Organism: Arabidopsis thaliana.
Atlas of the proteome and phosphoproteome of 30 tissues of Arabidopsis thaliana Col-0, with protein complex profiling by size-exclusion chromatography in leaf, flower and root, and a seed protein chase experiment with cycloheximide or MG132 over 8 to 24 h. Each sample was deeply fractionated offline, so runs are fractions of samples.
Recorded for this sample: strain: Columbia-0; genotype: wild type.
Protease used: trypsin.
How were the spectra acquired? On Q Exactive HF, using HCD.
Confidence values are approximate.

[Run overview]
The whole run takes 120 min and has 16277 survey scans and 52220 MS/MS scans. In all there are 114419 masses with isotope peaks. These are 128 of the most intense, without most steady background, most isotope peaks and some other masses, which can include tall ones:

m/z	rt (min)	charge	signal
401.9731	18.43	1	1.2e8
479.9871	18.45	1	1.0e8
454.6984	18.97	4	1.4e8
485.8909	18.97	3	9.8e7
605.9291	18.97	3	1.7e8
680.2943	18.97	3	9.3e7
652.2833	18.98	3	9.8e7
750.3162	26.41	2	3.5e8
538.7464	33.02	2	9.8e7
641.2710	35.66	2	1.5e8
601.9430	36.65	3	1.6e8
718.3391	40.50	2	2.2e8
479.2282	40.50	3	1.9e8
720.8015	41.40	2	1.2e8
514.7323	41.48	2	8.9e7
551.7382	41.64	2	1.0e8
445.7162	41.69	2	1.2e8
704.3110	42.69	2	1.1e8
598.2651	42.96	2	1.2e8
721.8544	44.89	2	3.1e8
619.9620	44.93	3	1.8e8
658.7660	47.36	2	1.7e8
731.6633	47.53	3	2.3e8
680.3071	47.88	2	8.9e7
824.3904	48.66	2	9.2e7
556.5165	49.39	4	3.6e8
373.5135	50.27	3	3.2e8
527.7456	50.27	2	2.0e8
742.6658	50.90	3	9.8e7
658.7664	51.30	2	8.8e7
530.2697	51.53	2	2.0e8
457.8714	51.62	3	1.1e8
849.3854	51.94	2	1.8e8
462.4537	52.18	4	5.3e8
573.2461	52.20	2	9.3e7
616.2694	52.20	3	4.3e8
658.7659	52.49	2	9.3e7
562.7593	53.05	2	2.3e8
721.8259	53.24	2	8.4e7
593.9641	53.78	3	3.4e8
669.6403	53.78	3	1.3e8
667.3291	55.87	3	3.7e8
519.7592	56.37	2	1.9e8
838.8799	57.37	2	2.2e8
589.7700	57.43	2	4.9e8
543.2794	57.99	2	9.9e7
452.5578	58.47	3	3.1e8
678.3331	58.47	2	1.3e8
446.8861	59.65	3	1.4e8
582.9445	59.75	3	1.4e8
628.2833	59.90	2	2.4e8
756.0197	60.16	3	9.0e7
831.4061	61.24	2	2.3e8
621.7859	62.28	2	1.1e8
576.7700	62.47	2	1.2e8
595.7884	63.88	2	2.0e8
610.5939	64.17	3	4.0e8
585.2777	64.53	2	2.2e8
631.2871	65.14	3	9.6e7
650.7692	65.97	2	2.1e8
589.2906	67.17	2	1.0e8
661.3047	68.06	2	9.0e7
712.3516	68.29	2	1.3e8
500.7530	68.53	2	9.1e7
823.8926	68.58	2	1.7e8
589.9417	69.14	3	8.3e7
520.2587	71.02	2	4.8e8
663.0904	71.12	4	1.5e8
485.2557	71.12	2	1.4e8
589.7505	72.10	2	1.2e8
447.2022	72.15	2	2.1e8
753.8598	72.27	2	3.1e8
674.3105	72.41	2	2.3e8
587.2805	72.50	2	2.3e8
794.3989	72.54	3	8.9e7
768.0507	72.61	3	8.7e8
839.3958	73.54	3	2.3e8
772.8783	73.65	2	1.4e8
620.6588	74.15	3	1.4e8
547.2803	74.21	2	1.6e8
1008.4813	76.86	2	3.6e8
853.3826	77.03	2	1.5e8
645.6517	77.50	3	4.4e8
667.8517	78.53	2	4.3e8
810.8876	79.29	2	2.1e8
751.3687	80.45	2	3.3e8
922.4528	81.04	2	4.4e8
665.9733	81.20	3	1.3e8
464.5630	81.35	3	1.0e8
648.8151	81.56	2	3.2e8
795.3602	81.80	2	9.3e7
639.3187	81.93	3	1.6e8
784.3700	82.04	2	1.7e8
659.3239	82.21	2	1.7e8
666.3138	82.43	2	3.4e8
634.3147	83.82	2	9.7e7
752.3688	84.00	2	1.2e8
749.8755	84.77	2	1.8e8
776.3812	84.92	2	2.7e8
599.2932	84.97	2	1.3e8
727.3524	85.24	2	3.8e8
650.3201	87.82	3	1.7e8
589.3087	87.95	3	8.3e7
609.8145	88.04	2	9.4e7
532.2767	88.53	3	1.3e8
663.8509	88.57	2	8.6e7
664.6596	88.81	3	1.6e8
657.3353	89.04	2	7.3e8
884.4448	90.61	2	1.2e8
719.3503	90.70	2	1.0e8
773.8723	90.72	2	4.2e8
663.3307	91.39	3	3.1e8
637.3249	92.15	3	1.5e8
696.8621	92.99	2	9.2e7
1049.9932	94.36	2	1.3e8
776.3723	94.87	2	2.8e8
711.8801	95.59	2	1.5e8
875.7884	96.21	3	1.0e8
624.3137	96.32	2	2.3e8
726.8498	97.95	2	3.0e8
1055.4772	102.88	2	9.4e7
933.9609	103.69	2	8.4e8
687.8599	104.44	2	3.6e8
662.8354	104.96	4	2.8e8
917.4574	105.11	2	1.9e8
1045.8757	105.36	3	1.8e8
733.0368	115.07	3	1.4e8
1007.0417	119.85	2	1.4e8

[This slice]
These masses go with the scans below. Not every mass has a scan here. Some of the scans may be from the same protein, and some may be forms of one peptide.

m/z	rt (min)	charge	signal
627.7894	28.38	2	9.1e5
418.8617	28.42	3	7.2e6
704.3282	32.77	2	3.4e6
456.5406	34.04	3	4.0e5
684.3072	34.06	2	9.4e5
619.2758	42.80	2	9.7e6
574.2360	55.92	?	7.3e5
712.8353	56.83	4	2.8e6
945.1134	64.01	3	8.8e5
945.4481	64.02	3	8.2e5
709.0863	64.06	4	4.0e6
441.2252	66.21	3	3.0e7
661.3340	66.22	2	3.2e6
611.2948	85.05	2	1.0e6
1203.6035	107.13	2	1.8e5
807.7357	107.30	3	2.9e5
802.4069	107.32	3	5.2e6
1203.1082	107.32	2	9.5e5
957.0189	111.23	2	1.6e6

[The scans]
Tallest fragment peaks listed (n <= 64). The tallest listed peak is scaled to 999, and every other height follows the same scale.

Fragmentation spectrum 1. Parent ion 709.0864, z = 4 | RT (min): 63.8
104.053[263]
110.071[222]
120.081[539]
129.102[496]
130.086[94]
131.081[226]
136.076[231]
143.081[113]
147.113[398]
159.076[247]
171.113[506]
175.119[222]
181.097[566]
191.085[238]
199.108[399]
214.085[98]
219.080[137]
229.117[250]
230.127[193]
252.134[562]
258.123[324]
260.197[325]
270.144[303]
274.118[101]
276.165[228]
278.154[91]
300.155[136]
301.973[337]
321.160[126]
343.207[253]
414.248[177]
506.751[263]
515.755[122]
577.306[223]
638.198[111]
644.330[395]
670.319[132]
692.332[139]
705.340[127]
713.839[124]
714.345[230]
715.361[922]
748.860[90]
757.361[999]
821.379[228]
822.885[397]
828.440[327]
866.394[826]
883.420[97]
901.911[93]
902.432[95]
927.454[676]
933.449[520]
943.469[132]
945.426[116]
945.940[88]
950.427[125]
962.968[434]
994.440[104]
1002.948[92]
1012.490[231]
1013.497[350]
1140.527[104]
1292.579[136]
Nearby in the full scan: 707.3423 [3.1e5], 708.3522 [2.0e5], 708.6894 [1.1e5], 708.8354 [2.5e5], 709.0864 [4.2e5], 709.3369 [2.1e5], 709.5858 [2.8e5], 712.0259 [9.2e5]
Proposed sequence: ASDKEIALDSASMSSAQEDHQEEILK picked at isotope +1
Estimated confidence: very high
Source protein: Calmodulin-binding domain-containing protein (A0MFH7)
Fragment annotation: 757.36 = y13++, 715.36 = b7, 866.39 = y15++, 129.10 = y1-H2O, 147.11 = y1, 822.89 = y14++, 644.33 = b6, 1013.50 = b10-H2O isotope, 828.44 = b8, 260.20 = y2, 506.75 = b10-H2O++, 104.05 = Imm-M, 229.12 = internal-LD, 159.08 = b2, 191.09 = internal-SM-CO, 1012.49 = b10-H2O, 714.35 = y12++ isotope, 131.08 = a2, 110.07 = Imm-H, 219.08 = internal-SM, 300.16 = internal-ALD, 943.47 = b9, 670.32 = y11++, 705.34 = y12-NH3++, 713.84 = y12++, 515.76 = b10++, 945.43 = y17++, 994.44 = y18-NH3++, 130.09 = y1-NH3, 901.91 = y16++, 1002.95 = y18++, 748.86 = y13-NH3++

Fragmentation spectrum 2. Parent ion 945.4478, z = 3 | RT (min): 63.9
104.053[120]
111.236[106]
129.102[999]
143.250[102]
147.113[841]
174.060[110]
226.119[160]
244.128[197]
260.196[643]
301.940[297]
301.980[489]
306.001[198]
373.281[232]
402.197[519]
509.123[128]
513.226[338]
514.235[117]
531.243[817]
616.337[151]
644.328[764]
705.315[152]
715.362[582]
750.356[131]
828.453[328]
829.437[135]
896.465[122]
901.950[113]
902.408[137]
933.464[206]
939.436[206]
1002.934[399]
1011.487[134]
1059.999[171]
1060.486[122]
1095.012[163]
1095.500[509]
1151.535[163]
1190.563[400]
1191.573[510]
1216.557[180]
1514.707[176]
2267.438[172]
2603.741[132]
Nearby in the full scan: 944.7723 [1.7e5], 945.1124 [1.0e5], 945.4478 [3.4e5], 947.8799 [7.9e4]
Proposed sequence: ASDKEIALDSASMSSAQEDHQEEILK picked at isotope +2
Estimated confidence: very low
Close rivals: ASDKEIALDSASMSSAQEDHQ[Deamidated]EEILK picked at isotope +1 (very low); ASDKEIALDSASMSSAQ[Deamidated]EDHQEEILK picked at isotope +1 (very low)
Either deamidation, or the instrument picked a heavier isotope.
Source protein: Calmodulin-binding domain-containing protein (A0MFH7)
Fragment annotation, taking the likeliest candidate: 129.10 = y1-H2O, 147.11 = y1, 531.24 = b5, 644.33 = b6, 260.20 = y2, 715.36 = b7, 402.20 = b4, 1002.93 = y18++, 513.23 = b5-H2O, 828.45 = b8, 373.28 = y3, 244.13 = internal-DK, 1151.54 = y21++, 1095.01 = y20++, 902.41 = b18-H2O++, 104.05 = Imm-M

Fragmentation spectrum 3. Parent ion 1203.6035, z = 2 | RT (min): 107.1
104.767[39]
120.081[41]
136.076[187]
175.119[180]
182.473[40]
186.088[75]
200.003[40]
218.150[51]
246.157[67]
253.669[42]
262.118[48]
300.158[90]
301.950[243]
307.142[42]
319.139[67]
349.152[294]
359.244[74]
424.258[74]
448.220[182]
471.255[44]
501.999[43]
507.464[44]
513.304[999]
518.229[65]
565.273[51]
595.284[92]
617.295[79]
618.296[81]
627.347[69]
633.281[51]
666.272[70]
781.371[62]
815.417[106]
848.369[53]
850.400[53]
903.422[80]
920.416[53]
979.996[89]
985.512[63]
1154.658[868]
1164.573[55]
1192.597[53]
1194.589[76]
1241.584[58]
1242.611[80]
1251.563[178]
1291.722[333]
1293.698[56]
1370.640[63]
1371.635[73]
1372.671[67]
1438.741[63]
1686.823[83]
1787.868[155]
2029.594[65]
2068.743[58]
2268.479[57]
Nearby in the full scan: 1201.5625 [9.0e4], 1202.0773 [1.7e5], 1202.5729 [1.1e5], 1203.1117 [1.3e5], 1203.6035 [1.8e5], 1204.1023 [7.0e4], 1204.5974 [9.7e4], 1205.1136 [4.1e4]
Proposed sequence: NAYVFWDAFHPTEAANVIIAR picked at isotope +1
Estimated confidence: very high
Source protein: GDSL esterase/lipase At1g29670 (At1g29670, Q9C7N4)
Fragment annotation: 1154.66 = y11, 1291.72 = y12, 349.15 = b3, 136.08 = Imm-Y, 448.22 = b4, 175.12 = y1, 1251.56 = b10, 595.28 = b5, 1194.59 = precursor-NH3++, 186.09 = b2, 359.24 = y3, 246.16 = y2, 781.37 = b6, 120.08 = Imm-F

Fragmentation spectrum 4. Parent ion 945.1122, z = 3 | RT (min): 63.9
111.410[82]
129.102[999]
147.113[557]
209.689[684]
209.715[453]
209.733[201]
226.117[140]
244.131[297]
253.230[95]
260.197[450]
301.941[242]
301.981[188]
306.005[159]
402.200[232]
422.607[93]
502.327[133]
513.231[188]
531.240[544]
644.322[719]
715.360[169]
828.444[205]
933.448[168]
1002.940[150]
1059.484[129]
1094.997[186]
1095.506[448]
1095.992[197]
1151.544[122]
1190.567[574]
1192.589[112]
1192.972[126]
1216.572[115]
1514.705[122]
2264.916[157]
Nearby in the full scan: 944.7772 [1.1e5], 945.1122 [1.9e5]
Proposed sequence: ASDKEIALDSASMSSAQEDHQEEILK picked at isotope +1
Estimated confidence: high
Source protein: Calmodulin-binding domain-containing protein (A0MFH7)
Fragment annotation: 129.10 = y1-H2O, 644.32 = b6, 147.11 = y1, 531.24 = b5, 260.20 = y2, 1095.51 = y20++ isotope, 244.13 = internal-DK, 402.20 = b4, 828.44 = b8, 513.23 = b5-H2O, 1095.00 = y20++, 715.36 = b7, 1002.94 = y18++, 502.33 = y4, 1059.48 = y19++, 1151.54 = y21++

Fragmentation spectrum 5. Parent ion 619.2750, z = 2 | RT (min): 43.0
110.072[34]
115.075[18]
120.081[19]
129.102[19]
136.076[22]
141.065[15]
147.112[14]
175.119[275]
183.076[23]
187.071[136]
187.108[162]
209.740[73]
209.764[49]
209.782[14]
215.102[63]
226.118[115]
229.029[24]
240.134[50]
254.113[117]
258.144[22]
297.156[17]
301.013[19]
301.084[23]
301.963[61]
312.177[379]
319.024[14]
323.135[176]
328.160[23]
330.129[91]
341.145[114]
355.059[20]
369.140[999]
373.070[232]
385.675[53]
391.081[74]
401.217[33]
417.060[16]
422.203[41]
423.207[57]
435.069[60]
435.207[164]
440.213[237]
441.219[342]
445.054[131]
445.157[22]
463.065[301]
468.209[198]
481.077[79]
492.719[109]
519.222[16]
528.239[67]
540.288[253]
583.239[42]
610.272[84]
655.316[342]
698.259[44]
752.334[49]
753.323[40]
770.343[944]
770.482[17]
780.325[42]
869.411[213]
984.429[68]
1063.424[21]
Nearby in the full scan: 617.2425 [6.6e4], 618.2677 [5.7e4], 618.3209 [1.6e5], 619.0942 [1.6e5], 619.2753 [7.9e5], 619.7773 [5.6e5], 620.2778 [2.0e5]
Proposed sequence: [Gln->pyro-Glu]-QAADVDDVEHR
Estimated confidence: very high
Source protein: Rho GTPase-activating protein REN1 (REN1, F4JQZ3)
Fragment annotation: 369.14 = b4, 770.34 = y6, 312.18 = y2, 441.22 = y3, 655.32 = y5, 175.12 = y1, 540.29 = y4, 440.21 = a5, 869.41 = y7, 468.21 = b5, 435.21 = y7++, 187.11 = internal-DV-CO, 187.07 = internal-AD, 254.11 = b3, 226.12 = a3, 341.15 = a4, 492.72 = y8++, 330.13 = internal-DVD, 610.27 = precursor-H2O++, 984.43 = y8, 528.24 = y9++, 215.10 = internal-DV, 423.21 = y3-H2O, 385.68 = y6++, 752.33 = y6-H2O, 698.26 = b7, 583.24 = b6, 753.32 = y6-NH3, 110.07 = Imm-H, 328.16 = y5++, 183.08 = b2, 445.16 = internal-DVDD, 1063.42 = b10

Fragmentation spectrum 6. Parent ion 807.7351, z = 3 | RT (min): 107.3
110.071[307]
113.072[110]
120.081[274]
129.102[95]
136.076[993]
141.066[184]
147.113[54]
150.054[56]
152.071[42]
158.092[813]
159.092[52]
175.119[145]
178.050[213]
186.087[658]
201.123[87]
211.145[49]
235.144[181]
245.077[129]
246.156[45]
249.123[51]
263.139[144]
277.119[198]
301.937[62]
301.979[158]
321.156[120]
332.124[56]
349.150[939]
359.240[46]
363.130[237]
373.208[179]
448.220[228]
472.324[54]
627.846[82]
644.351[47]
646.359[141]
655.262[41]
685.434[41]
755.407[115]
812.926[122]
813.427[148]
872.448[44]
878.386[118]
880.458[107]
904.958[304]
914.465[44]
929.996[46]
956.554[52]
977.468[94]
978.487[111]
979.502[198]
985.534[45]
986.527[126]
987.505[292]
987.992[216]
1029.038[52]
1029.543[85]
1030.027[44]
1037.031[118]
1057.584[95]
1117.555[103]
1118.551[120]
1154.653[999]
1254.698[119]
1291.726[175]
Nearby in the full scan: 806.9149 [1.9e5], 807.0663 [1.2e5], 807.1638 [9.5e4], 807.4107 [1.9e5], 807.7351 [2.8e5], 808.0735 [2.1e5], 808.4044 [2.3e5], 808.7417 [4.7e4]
Proposed sequence: NAYVFW[Oxidation]DAFHPTEAANVIIAR
Estimated confidence: moderate
Source protein: GDSL esterase/lipase At1g29670 (At1g29670, Q9C7N4), if the peptide is right
Fragment annotation: 1154.65 = y11, 136.08 = Imm-Y, 349.15 = b3, 158.09 = a2, 186.09 = b2, 110.07 = Imm-H, 904.96 = y16-H2O++, 987.51 = y17++, 120.08 = Imm-F, 448.22 = b4, 235.14 = internal-YV-CO, 813.43 = y15++ isotope, 175.12 = y1, 263.14 = internal-YV, 646.36 = y12++, 812.93 = y15++, 321.16 = a3, 1037.03 = y18++, 755.41 = y14++, 978.49 = y17-H2O++, 332.12 = b3-NH3, 472.32 = y4, 956.55 = y9, 159.09 = Imm-W, 359.24 = y3, 246.16 = y2, 685.43 = y6

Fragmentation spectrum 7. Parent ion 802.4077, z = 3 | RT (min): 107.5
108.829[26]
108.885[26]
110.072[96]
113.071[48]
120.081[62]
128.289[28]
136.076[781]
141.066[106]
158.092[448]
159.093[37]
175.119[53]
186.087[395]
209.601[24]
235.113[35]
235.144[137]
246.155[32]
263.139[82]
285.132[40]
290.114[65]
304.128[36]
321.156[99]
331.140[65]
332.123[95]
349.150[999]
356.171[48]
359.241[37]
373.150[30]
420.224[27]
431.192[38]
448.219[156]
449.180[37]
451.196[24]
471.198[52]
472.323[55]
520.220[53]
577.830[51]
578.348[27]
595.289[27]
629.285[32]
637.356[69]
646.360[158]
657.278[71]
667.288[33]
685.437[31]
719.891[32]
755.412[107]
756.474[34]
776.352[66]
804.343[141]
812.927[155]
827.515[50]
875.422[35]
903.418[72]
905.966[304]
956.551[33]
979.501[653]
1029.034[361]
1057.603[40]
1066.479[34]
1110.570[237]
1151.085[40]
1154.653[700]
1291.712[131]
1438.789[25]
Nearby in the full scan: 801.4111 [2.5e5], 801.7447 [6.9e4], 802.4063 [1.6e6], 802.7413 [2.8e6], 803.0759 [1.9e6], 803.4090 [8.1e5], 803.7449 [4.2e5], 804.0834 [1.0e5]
Proposed sequence: NAYVFWDAFHPTEAANVIIAR
Estimated confidence: very high
Source protein: GDSL esterase/lipase At1g29670 (At1g29670, Q9C7N4)
Fragment annotation: 349.15 = b3, 136.08 = Imm-Y, 1154.65 = y11, 979.50 = y17++, 158.09 = a2, 186.09 = b2, 1029.03 = y18++, 905.97 = y16++, 1110.57 = y19++, 646.36 = y12++, 448.22 = b4, 812.93 = y15++, 235.14 = internal-YV-CO, 1291.71 = y12, 755.41 = y14++, 321.16 = a3, 110.07 = Imm-H, 332.12 = b3-NH3, 263.14 = internal-YV, 637.36 = y12-H2O++, 331.14 = b3-H2O, 120.08 = Imm-F, 472.32 = y4, 520.22 = internal-FWDA, 175.12 = y1, 471.20 = internal-DAFH, 577.83 = y11++, 827.52 = y8, 356.17 = internal-AFH, 1057.60 = y10, 431.19 = b4-NH3, 449.18 = internal-FWD, 359.24 = y3, 159.09 = Imm-W, 756.47 = y7, 956.55 = y9, 719.89 = y13++, 246.16 = y2, 685.44 = y6, 373.15 = internal-WDA, 420.22 = a4, 595.29 = b5, 1438.79 = y13

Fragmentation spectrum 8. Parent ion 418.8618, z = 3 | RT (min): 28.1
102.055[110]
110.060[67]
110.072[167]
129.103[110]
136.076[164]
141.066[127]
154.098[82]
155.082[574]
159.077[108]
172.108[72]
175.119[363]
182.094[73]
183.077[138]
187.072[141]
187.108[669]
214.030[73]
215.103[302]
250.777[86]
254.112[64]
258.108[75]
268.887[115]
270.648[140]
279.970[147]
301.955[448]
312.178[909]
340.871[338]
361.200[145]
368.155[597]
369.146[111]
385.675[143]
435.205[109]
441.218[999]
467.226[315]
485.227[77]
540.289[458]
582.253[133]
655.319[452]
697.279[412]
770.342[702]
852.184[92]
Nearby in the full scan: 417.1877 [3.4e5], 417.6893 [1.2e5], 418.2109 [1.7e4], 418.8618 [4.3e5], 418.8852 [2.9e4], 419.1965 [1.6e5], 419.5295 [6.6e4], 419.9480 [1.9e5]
Relative to scan 5, this peptide measures about 17.03 Da heavier. Recurring here: that scan's y1, y2, y3, y4, y5, y6, y6++ and y7++.
Proposed sequence: QAADVDDVEHR
Estimated confidence: very high
Source protein: Rho GTPase-activating protein REN1 (REN1, F4JQZ3)
Fragment annotation: 441.22 = y3, 312.18 = y2, 770.34 = y6, 187.11 = internal-DV-CO, 368.16 = b4-H2O, 540.29 = y4, 655.32 = y5, 697.28 = b7-H2O, 175.12 = y1, 467.23 = b5-H2O, 215.10 = internal-DV, 110.07 = Imm-H, 385.68 = y6++, 187.07 = internal-AD, 270.65 = y4++, 183.08 = b2-NH3, 582.25 = b6-H2O, 102.06 = Imm-E, 435.21 = y7++, 159.08 = internal-AD-CO, 258.11 = internal-AAD, 182.09 = b2-H2O, 172.11 = a2, 254.11 = b3-NH3

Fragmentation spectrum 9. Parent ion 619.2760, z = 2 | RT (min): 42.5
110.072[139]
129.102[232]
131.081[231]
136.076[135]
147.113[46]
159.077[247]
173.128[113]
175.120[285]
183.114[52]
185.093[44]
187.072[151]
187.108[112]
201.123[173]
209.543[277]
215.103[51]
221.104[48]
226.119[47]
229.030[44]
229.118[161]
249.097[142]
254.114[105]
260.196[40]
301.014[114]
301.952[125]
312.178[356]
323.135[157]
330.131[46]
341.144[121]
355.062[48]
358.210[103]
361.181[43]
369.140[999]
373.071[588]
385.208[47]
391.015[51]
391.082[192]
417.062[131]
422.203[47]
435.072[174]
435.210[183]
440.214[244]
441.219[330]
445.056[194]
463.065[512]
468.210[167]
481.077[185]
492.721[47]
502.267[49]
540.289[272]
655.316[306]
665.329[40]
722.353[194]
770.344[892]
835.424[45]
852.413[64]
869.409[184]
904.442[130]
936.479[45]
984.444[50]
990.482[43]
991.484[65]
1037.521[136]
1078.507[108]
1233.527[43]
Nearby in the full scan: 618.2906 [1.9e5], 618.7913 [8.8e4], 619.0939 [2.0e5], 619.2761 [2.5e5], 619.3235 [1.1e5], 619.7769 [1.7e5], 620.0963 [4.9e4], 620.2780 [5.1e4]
The same precursor as scan 5. The peaks in common include scan 5's y3, y4, y5, y6, y7, y7++, y8 and y8++.
Proposed sequence: [Gln->pyro-Glu]-QAADVDDVEHR
Estimated confidence: very high
Source protein: Rho GTPase-activating protein REN1 (REN1, F4JQZ3)
Fragment annotation: 369.14 = b4, 770.34 = y6, 312.18 = y2, 441.22 = y3, 655.32 = y5, 175.12 = y1, 540.29 = y4, 159.08 = internal-AD-CO, 440.21 = a5, 869.41 = y7, 435.21 = y7++, 201.12 = internal-VE-CO, 468.21 = b5, 229.12 = internal-VE, 187.07 = internal-AD, 110.07 = Imm-H, 341.14 = a4, 187.11 = internal-DV-CO, 254.11 = b3, 215.10 = internal-DV, 984.44 = y8, 492.72 = y8++, 226.12 = a3, 330.13 = internal-DVD

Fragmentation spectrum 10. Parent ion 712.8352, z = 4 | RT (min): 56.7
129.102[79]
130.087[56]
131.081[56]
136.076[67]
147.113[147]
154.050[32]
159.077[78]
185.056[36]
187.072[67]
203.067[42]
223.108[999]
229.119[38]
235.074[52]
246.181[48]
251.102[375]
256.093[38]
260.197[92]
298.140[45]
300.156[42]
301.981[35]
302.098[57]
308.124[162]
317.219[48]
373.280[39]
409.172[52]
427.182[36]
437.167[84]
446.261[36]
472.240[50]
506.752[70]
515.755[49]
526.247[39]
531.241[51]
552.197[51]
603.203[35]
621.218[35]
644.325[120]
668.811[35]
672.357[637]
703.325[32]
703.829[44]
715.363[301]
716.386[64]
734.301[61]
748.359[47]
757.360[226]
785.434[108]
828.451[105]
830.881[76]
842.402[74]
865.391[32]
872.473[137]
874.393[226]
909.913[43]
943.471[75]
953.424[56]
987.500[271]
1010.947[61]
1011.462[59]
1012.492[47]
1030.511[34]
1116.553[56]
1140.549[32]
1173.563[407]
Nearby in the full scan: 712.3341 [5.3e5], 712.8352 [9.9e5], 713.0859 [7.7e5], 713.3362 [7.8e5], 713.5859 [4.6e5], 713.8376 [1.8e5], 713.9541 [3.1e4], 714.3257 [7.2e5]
Proposed sequence: ASDKEIALDSASM[Oxidation]SSAQEDHQEEILK
Estimated confidence: very high
Source protein: Calmodulin-binding domain-containing protein (A0MFH7)
Fragment annotation: 715.36 = b7, 757.36 = y13++, 874.39 = y15++, 147.11 = y1, 644.33 = b6, 828.45 = b8, 260.20 = y2, 129.10 = y1-H2O, 159.08 = b2, 830.88 = y14++, 943.47 = b9, 506.75 = b10-H2O++, 1010.95 = y18++, 953.42 = y17++, 131.08 = a2, 130.09 = y1-NH3, 531.24 = b5, 472.24 = b9++, 515.76 = b10++, 1012.49 = b10-H2O, 748.36 = y13-H2O++, 909.91 = y16++, 300.16 = internal-ALD, 373.28 = y3, 256.09 = b3-H2O, 1030.51 = b10, 865.39 = y15-H2O++, 1140.55 = y9

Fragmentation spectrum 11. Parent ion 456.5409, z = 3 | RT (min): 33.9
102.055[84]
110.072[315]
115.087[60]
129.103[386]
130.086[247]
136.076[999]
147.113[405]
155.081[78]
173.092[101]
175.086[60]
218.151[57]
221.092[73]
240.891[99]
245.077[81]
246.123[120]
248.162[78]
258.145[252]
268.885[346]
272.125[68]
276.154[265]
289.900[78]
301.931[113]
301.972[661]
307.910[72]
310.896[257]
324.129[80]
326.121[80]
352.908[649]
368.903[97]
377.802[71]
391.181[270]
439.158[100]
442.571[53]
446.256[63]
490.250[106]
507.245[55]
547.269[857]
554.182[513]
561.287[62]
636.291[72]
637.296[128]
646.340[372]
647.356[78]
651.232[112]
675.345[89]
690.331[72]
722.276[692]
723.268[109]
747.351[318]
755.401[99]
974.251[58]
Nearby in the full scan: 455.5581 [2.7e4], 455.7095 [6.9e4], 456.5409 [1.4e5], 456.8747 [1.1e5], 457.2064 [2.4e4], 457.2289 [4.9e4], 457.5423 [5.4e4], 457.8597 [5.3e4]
Proposed sequence: N[Deamidated]DHADPAVGVDEK
Estimated confidence: high
Source protein: Rho GTPase-activating protein REN1 (REN1, F4JQZ3)
Fragment annotation: 547.27 = y5, 722.28 = b7, 554.18 = b5, 147.11 = y1, 129.10 = y1-H2O, 646.34 = y6, 110.07 = Imm-H, 391.18 = y3, 276.15 = y2, 258.15 = y2-H2O, 130.09 = y1-NH3, 651.23 = b6, 490.25 = y4, 439.16 = b4, 102.06 = Imm-E, 245.08 = internal-DE, 326.12 = b6++, 324.13 = internal-DHA, 272.13 = internal-GVD

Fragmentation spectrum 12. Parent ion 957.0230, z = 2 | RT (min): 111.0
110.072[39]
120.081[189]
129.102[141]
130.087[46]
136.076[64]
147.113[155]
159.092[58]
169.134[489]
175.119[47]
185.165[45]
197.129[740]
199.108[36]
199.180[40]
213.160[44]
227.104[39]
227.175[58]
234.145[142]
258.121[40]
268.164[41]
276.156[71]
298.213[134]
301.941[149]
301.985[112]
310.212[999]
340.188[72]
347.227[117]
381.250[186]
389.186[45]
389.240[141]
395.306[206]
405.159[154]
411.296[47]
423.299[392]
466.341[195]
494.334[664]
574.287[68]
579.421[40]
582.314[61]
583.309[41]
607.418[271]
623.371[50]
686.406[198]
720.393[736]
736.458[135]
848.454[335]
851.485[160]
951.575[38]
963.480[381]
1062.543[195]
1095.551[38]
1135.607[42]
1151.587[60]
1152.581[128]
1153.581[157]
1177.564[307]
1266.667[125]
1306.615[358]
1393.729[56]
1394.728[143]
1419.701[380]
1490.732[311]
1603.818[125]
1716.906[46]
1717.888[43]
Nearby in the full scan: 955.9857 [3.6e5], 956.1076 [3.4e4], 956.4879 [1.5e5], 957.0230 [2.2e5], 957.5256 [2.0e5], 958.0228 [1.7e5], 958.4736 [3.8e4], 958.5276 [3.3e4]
Proposed sequence: PVLLALEDVDGAPSFLEK
Estimated confidence: very high
Source protein: Rho GTPase-activating protein REN1 (REN1, F4JQZ3)
Fragment annotation: 310.21 = b3, 197.13 = b2, 720.39 = y6, 494.33 = b5, 169.13 = a2, 423.30 = b4, 963.48 = y9, 1419.70 = y13, 1306.62 = y12, 848.45 = y8, 1490.73 = y14, 1177.56 = y11, 607.42 = b6, 1062.54 = y10, 466.34 = a5, 120.08 = Imm-F, 851.49 = b8, 147.11 = y1, 129.10 = y1-H2O, 389.24 = y3, 736.46 = b7, 298.21 = internal-LLA, 1603.82 = y15, 276.16 = y2, 574.29 = internal-PSFLE, 227.18 = internal-LL, 411.30 = internal-LLAL, 130.09 = y1-NH3, 1716.91 = y16, 185.17 = internal-VL-CO, 213.16 = internal-VL, 579.42 = a6, 199.18 = internal-LL-CO

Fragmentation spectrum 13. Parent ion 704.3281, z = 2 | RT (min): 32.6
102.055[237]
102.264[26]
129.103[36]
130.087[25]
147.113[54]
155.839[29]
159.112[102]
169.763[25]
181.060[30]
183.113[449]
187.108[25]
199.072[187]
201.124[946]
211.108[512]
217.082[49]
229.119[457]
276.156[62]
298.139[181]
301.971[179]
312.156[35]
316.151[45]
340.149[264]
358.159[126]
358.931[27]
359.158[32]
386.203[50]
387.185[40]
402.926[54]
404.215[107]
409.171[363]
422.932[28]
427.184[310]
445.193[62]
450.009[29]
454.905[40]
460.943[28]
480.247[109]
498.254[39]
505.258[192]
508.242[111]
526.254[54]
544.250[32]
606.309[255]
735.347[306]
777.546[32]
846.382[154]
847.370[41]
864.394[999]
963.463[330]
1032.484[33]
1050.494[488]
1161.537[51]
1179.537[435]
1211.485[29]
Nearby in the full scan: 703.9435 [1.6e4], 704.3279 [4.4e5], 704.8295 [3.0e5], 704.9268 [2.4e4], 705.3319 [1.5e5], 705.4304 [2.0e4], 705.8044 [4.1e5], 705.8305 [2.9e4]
Proposed sequence: EVESVEETTQEK
Estimated confidence: very high
Source protein: Calmodulin-binding domain-containing protein (A0MFH7)
Fragment annotation: 864.39 = y7, 201.12 = a2, 211.11 = b2-H2O, 1050.49 = y9, 229.12 = b2, 1179.54 = y10, 963.46 = y8, 427.18 = b4-H2O, 735.35 = y6, 340.15 = b3-H2O, 606.31 = y5, 102.06 = a1, 505.26 = y4, 199.07 = internal-ES-H2O, 298.14 = internal-VES-H2O, 846.38 = y7-H2O, 358.16 = b3, 404.22 = y3, 159.11 = internal-SV-CO, 276.16 = y2, 445.19 = b4, 526.25 = b5-H2O, 147.11 = y1, 1161.54 = y10-H2O, 386.20 = y3-H2O, 217.08 = internal-ES, 316.15 = internal-VES, 847.37 = y7-NH3, 387.19 = y3-NH3, 129.10 = y1-H2O, 1032.48 = y9-H2O, 359.16 = internal-TQE, 130.09 = y1-NH3, 187.11 = internal-SV

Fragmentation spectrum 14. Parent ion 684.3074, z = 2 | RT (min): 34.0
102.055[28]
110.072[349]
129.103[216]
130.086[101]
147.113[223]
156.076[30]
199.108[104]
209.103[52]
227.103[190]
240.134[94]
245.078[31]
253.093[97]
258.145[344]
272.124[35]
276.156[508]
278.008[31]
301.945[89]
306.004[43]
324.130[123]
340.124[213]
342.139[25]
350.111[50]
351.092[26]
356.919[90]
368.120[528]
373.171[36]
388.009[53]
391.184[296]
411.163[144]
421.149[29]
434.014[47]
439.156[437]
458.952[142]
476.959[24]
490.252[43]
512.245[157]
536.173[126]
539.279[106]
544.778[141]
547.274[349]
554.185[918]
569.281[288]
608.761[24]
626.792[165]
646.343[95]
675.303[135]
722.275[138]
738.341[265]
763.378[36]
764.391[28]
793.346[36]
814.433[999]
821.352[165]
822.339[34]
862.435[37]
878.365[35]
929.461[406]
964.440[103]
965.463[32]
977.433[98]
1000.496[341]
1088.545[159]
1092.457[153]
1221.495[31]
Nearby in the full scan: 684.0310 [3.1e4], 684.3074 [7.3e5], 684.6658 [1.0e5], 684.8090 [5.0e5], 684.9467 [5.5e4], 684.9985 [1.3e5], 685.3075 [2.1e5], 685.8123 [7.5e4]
The same neutral mass as scan 11, at another charge and at about the same time. The peaks in common include scan 11's b5, b7, y1, y2, y3, y4, y5 and y6.
Proposed sequence: N[Deamidated]DHADPAVGVDEK
Estimated confidence: very high
Source protein: Rho GTPase-activating protein REN1 (REN1, F4JQZ3)
Fragment annotation: 814.43 = y8, 554.19 = b5, 368.12 = b3, 276.16 = y2, 439.16 = b4, 929.46 = y9, 110.07 = Imm-H, 547.27 = y5, 258.15 = y2-H2O, 1000.50 = y10, 391.18 = y3, 569.28 = y11++, 147.11 = y1, 129.10 = y1-H2O, 340.12 = a3, 626.79 = y12++, 821.35 = b8, 1092.46 = b11, 411.16 = a4, 722.28 = b7, 675.30 = precursor-H2O++, 536.17 = b5-H2O, 324.13 = internal-DHA, 539.28 = internal-PAVGVD, 130.09 = y1-NH3, 977.43 = b10, 253.09 = internal-DH, 646.34 = y6, 209.10 = internal-HA, 350.11 = b3-H2O, 490.25 = y4, 373.17 = y3-H2O, 793.35 = a8, 272.12 = internal-GVD, 878.37 = b9, 1221.50 = b12, 245.08 = internal-DE, 421.15 = b4-H2O, 102.06 = Imm-E, 351.09 = b3-NH3

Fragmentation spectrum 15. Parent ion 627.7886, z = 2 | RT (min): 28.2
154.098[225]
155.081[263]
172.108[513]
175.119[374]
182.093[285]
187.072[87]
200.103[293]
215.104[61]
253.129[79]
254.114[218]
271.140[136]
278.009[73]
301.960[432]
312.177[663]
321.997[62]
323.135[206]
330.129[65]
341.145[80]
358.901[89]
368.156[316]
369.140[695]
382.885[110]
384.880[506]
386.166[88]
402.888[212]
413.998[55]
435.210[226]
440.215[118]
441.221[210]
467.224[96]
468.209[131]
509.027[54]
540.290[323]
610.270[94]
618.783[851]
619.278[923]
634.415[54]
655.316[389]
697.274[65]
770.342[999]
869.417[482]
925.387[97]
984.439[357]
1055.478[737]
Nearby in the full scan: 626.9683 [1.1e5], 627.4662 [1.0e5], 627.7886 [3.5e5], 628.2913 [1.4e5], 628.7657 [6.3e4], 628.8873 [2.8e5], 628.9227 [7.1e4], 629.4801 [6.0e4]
The same neutral mass as scan 8, at another charge and at about the same time. Recurring here: scan 8's y1, y2, y3, y4, y5, y6 and y7++.
Proposed sequence: QAADVDDVEHR
Estimated confidence: very high
Source protein: Rho GTPase-activating protein REN1 (REN1, F4JQZ3)
Fragment annotation: 770.34 = y6, 619.28 = precursor-NH3++, 618.78 = precursor-H2O++, 1055.48 = y9, 369.14 = b4-NH3, 312.18 = y2, 172.11 = a2, 869.42 = y7, 655.32 = y5, 175.12 = y1, 984.44 = y8, 540.29 = y4, 368.16 = b4-H2O, 200.10 = b2, 182.09 = b2-H2O, 435.21 = y7++, 254.11 = b3-NH3, 441.22 = y3, 271.14 = b3, 468.21 = b5-NH3, 925.39 = b9-H2O, 467.22 = b5-H2O, 386.17 = b4, 187.07 = internal-AD, 253.13 = b3-H2O, 697.27 = b7-H2O, 330.13 = internal-DVD, 215.10 = internal-DV

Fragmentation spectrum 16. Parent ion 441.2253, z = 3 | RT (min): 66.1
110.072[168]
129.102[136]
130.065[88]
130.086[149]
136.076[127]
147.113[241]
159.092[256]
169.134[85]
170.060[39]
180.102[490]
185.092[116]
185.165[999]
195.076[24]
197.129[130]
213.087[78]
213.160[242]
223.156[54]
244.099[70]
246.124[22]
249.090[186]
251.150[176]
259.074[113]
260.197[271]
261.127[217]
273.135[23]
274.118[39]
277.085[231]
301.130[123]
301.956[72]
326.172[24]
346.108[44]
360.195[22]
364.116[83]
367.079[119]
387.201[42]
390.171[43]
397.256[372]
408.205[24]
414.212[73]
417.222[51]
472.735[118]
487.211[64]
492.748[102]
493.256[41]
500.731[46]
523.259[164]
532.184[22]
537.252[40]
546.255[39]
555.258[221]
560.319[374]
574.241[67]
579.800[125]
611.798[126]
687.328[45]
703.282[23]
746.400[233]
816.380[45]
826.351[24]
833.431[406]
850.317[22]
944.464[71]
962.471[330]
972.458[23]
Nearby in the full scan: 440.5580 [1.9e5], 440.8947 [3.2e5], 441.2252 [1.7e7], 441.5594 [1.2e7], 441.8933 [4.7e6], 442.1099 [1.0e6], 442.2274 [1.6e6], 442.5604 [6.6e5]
Proposed sequence: VLM[Oxidation]ESWYHLK
Estimated confidence: very high
Source protein: Flavone 3'-O-methyltransferase 1 (OMT1, Q9FK25)
Fragment annotation: 185.17 = a2, 833.43 = y6, 560.32 = y4, 397.26 = y3, 962.47 = y7, 260.20 = y2, 159.09 = Imm-W, 213.16 = b2, 147.11 = y1, 746.40 = y5, 277.09 = internal-M[Oxidation]E, 555.26 = y8++, 261.13 = internal-LM[Oxidation], 249.09 = internal-M[Oxidation]E-CO, 251.15 = internal-HL, 110.07 = Imm-H, 523.26 = y8-CH4SO++, 130.09 = y1-NH3, 129.10 = y1-H2O, 136.08 = Imm-Y, 611.80 = y9++, 579.80 = y9-CH4SO++, 301.13 = internal-YH, 472.74 = y7-H2O++, 259.07 = internal-M[Oxidation]E-H2O, 364.12 = internal-M[Oxidation]ES, 414.21 = internal-YHL, 944.46 = y7-H2O, 574.24 = internal-SWYH, 487.21 = internal-WYH, 223.16 = internal-HL-CO, 417.22 = y6++, 346.11 = internal-M[Oxidation]ES-H2O, 390.17 = internal-LM[Oxidation]E, 546.26 = y8-H2O++, 274.12 = internal-SW, 408.21 = y9+++, 273.14 = internal-YH-CO, 246.12 = internal-SW-CO, 360.20 = b3

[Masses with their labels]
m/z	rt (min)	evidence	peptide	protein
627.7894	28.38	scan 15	QAADVDDVEHR	REN1
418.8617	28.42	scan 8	QAADVDDVEHR	REN1
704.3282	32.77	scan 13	EVESVEETTQEK	Calmodulin-binding domain-containing protein (A0MFH7)
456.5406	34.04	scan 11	N[Deamidated]DHADPAVGVDEK	REN1
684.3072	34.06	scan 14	N[Deamidated]DHADPAVGVDEK	REN1
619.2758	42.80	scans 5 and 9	[Gln->pyro-Glu]-QAADVDDVEHR	REN1
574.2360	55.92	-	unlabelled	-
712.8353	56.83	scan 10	ASDKEIALDSASM[Oxidation]SSAQEDHQEEILK	Calmodulin-binding domain-containing protein (A0MFH7)
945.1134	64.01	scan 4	ASDKEIALDSASMSSAQEDHQEEILK picked at isotope +1	Calmodulin-binding domain-containing protein (A0MFH7)
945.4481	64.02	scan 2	ASDKEIALDSASMSSAQEDHQEEILK picked at isotope +2 (uncertain)	Calmodulin-binding domain-containing protein (A0MFH7)
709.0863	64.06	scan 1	ASDKEIALDSASMSSAQEDHQEEILK picked at isotope +1	Calmodulin-binding domain-containing protein (A0MFH7)
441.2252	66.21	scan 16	VLM[Oxidation]ESWYHLK	OMT1
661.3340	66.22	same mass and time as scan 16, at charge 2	VLM[Oxidation]ESWYHLK	OMT1
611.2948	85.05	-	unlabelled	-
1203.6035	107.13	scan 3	NAYVFWDAFHPTEAANVIIAR picked at isotope +1	At1g29670
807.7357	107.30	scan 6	NAYVFW[Oxidation]DAFHPTEAANVIIAR (uncertain)	At1g29670, if the peptide is right
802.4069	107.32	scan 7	NAYVFWDAFHPTEAANVIIAR	At1g29670
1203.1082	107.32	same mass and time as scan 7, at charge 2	NAYVFWDAFHPTEAANVIIAR	At1g29670
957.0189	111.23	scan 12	PVLLALEDVDGAPSFLEK	REN1

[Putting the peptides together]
- Scans 1, 2, 4, 10 and 13: 2 peptides of Calmodulin-binding domain-containing protein (A0MFH7). These scans cover residues 182-207 and 324-335 of its 444 residues.
- Scans 5, 8, 9, 11, 12, 14 and 15: 3 peptides of Rho GTPase-activating protein REN1 (REN1, F4JQZ3). These scans cover residues 184-196, 210-227 and 245-255 of its 920 residues.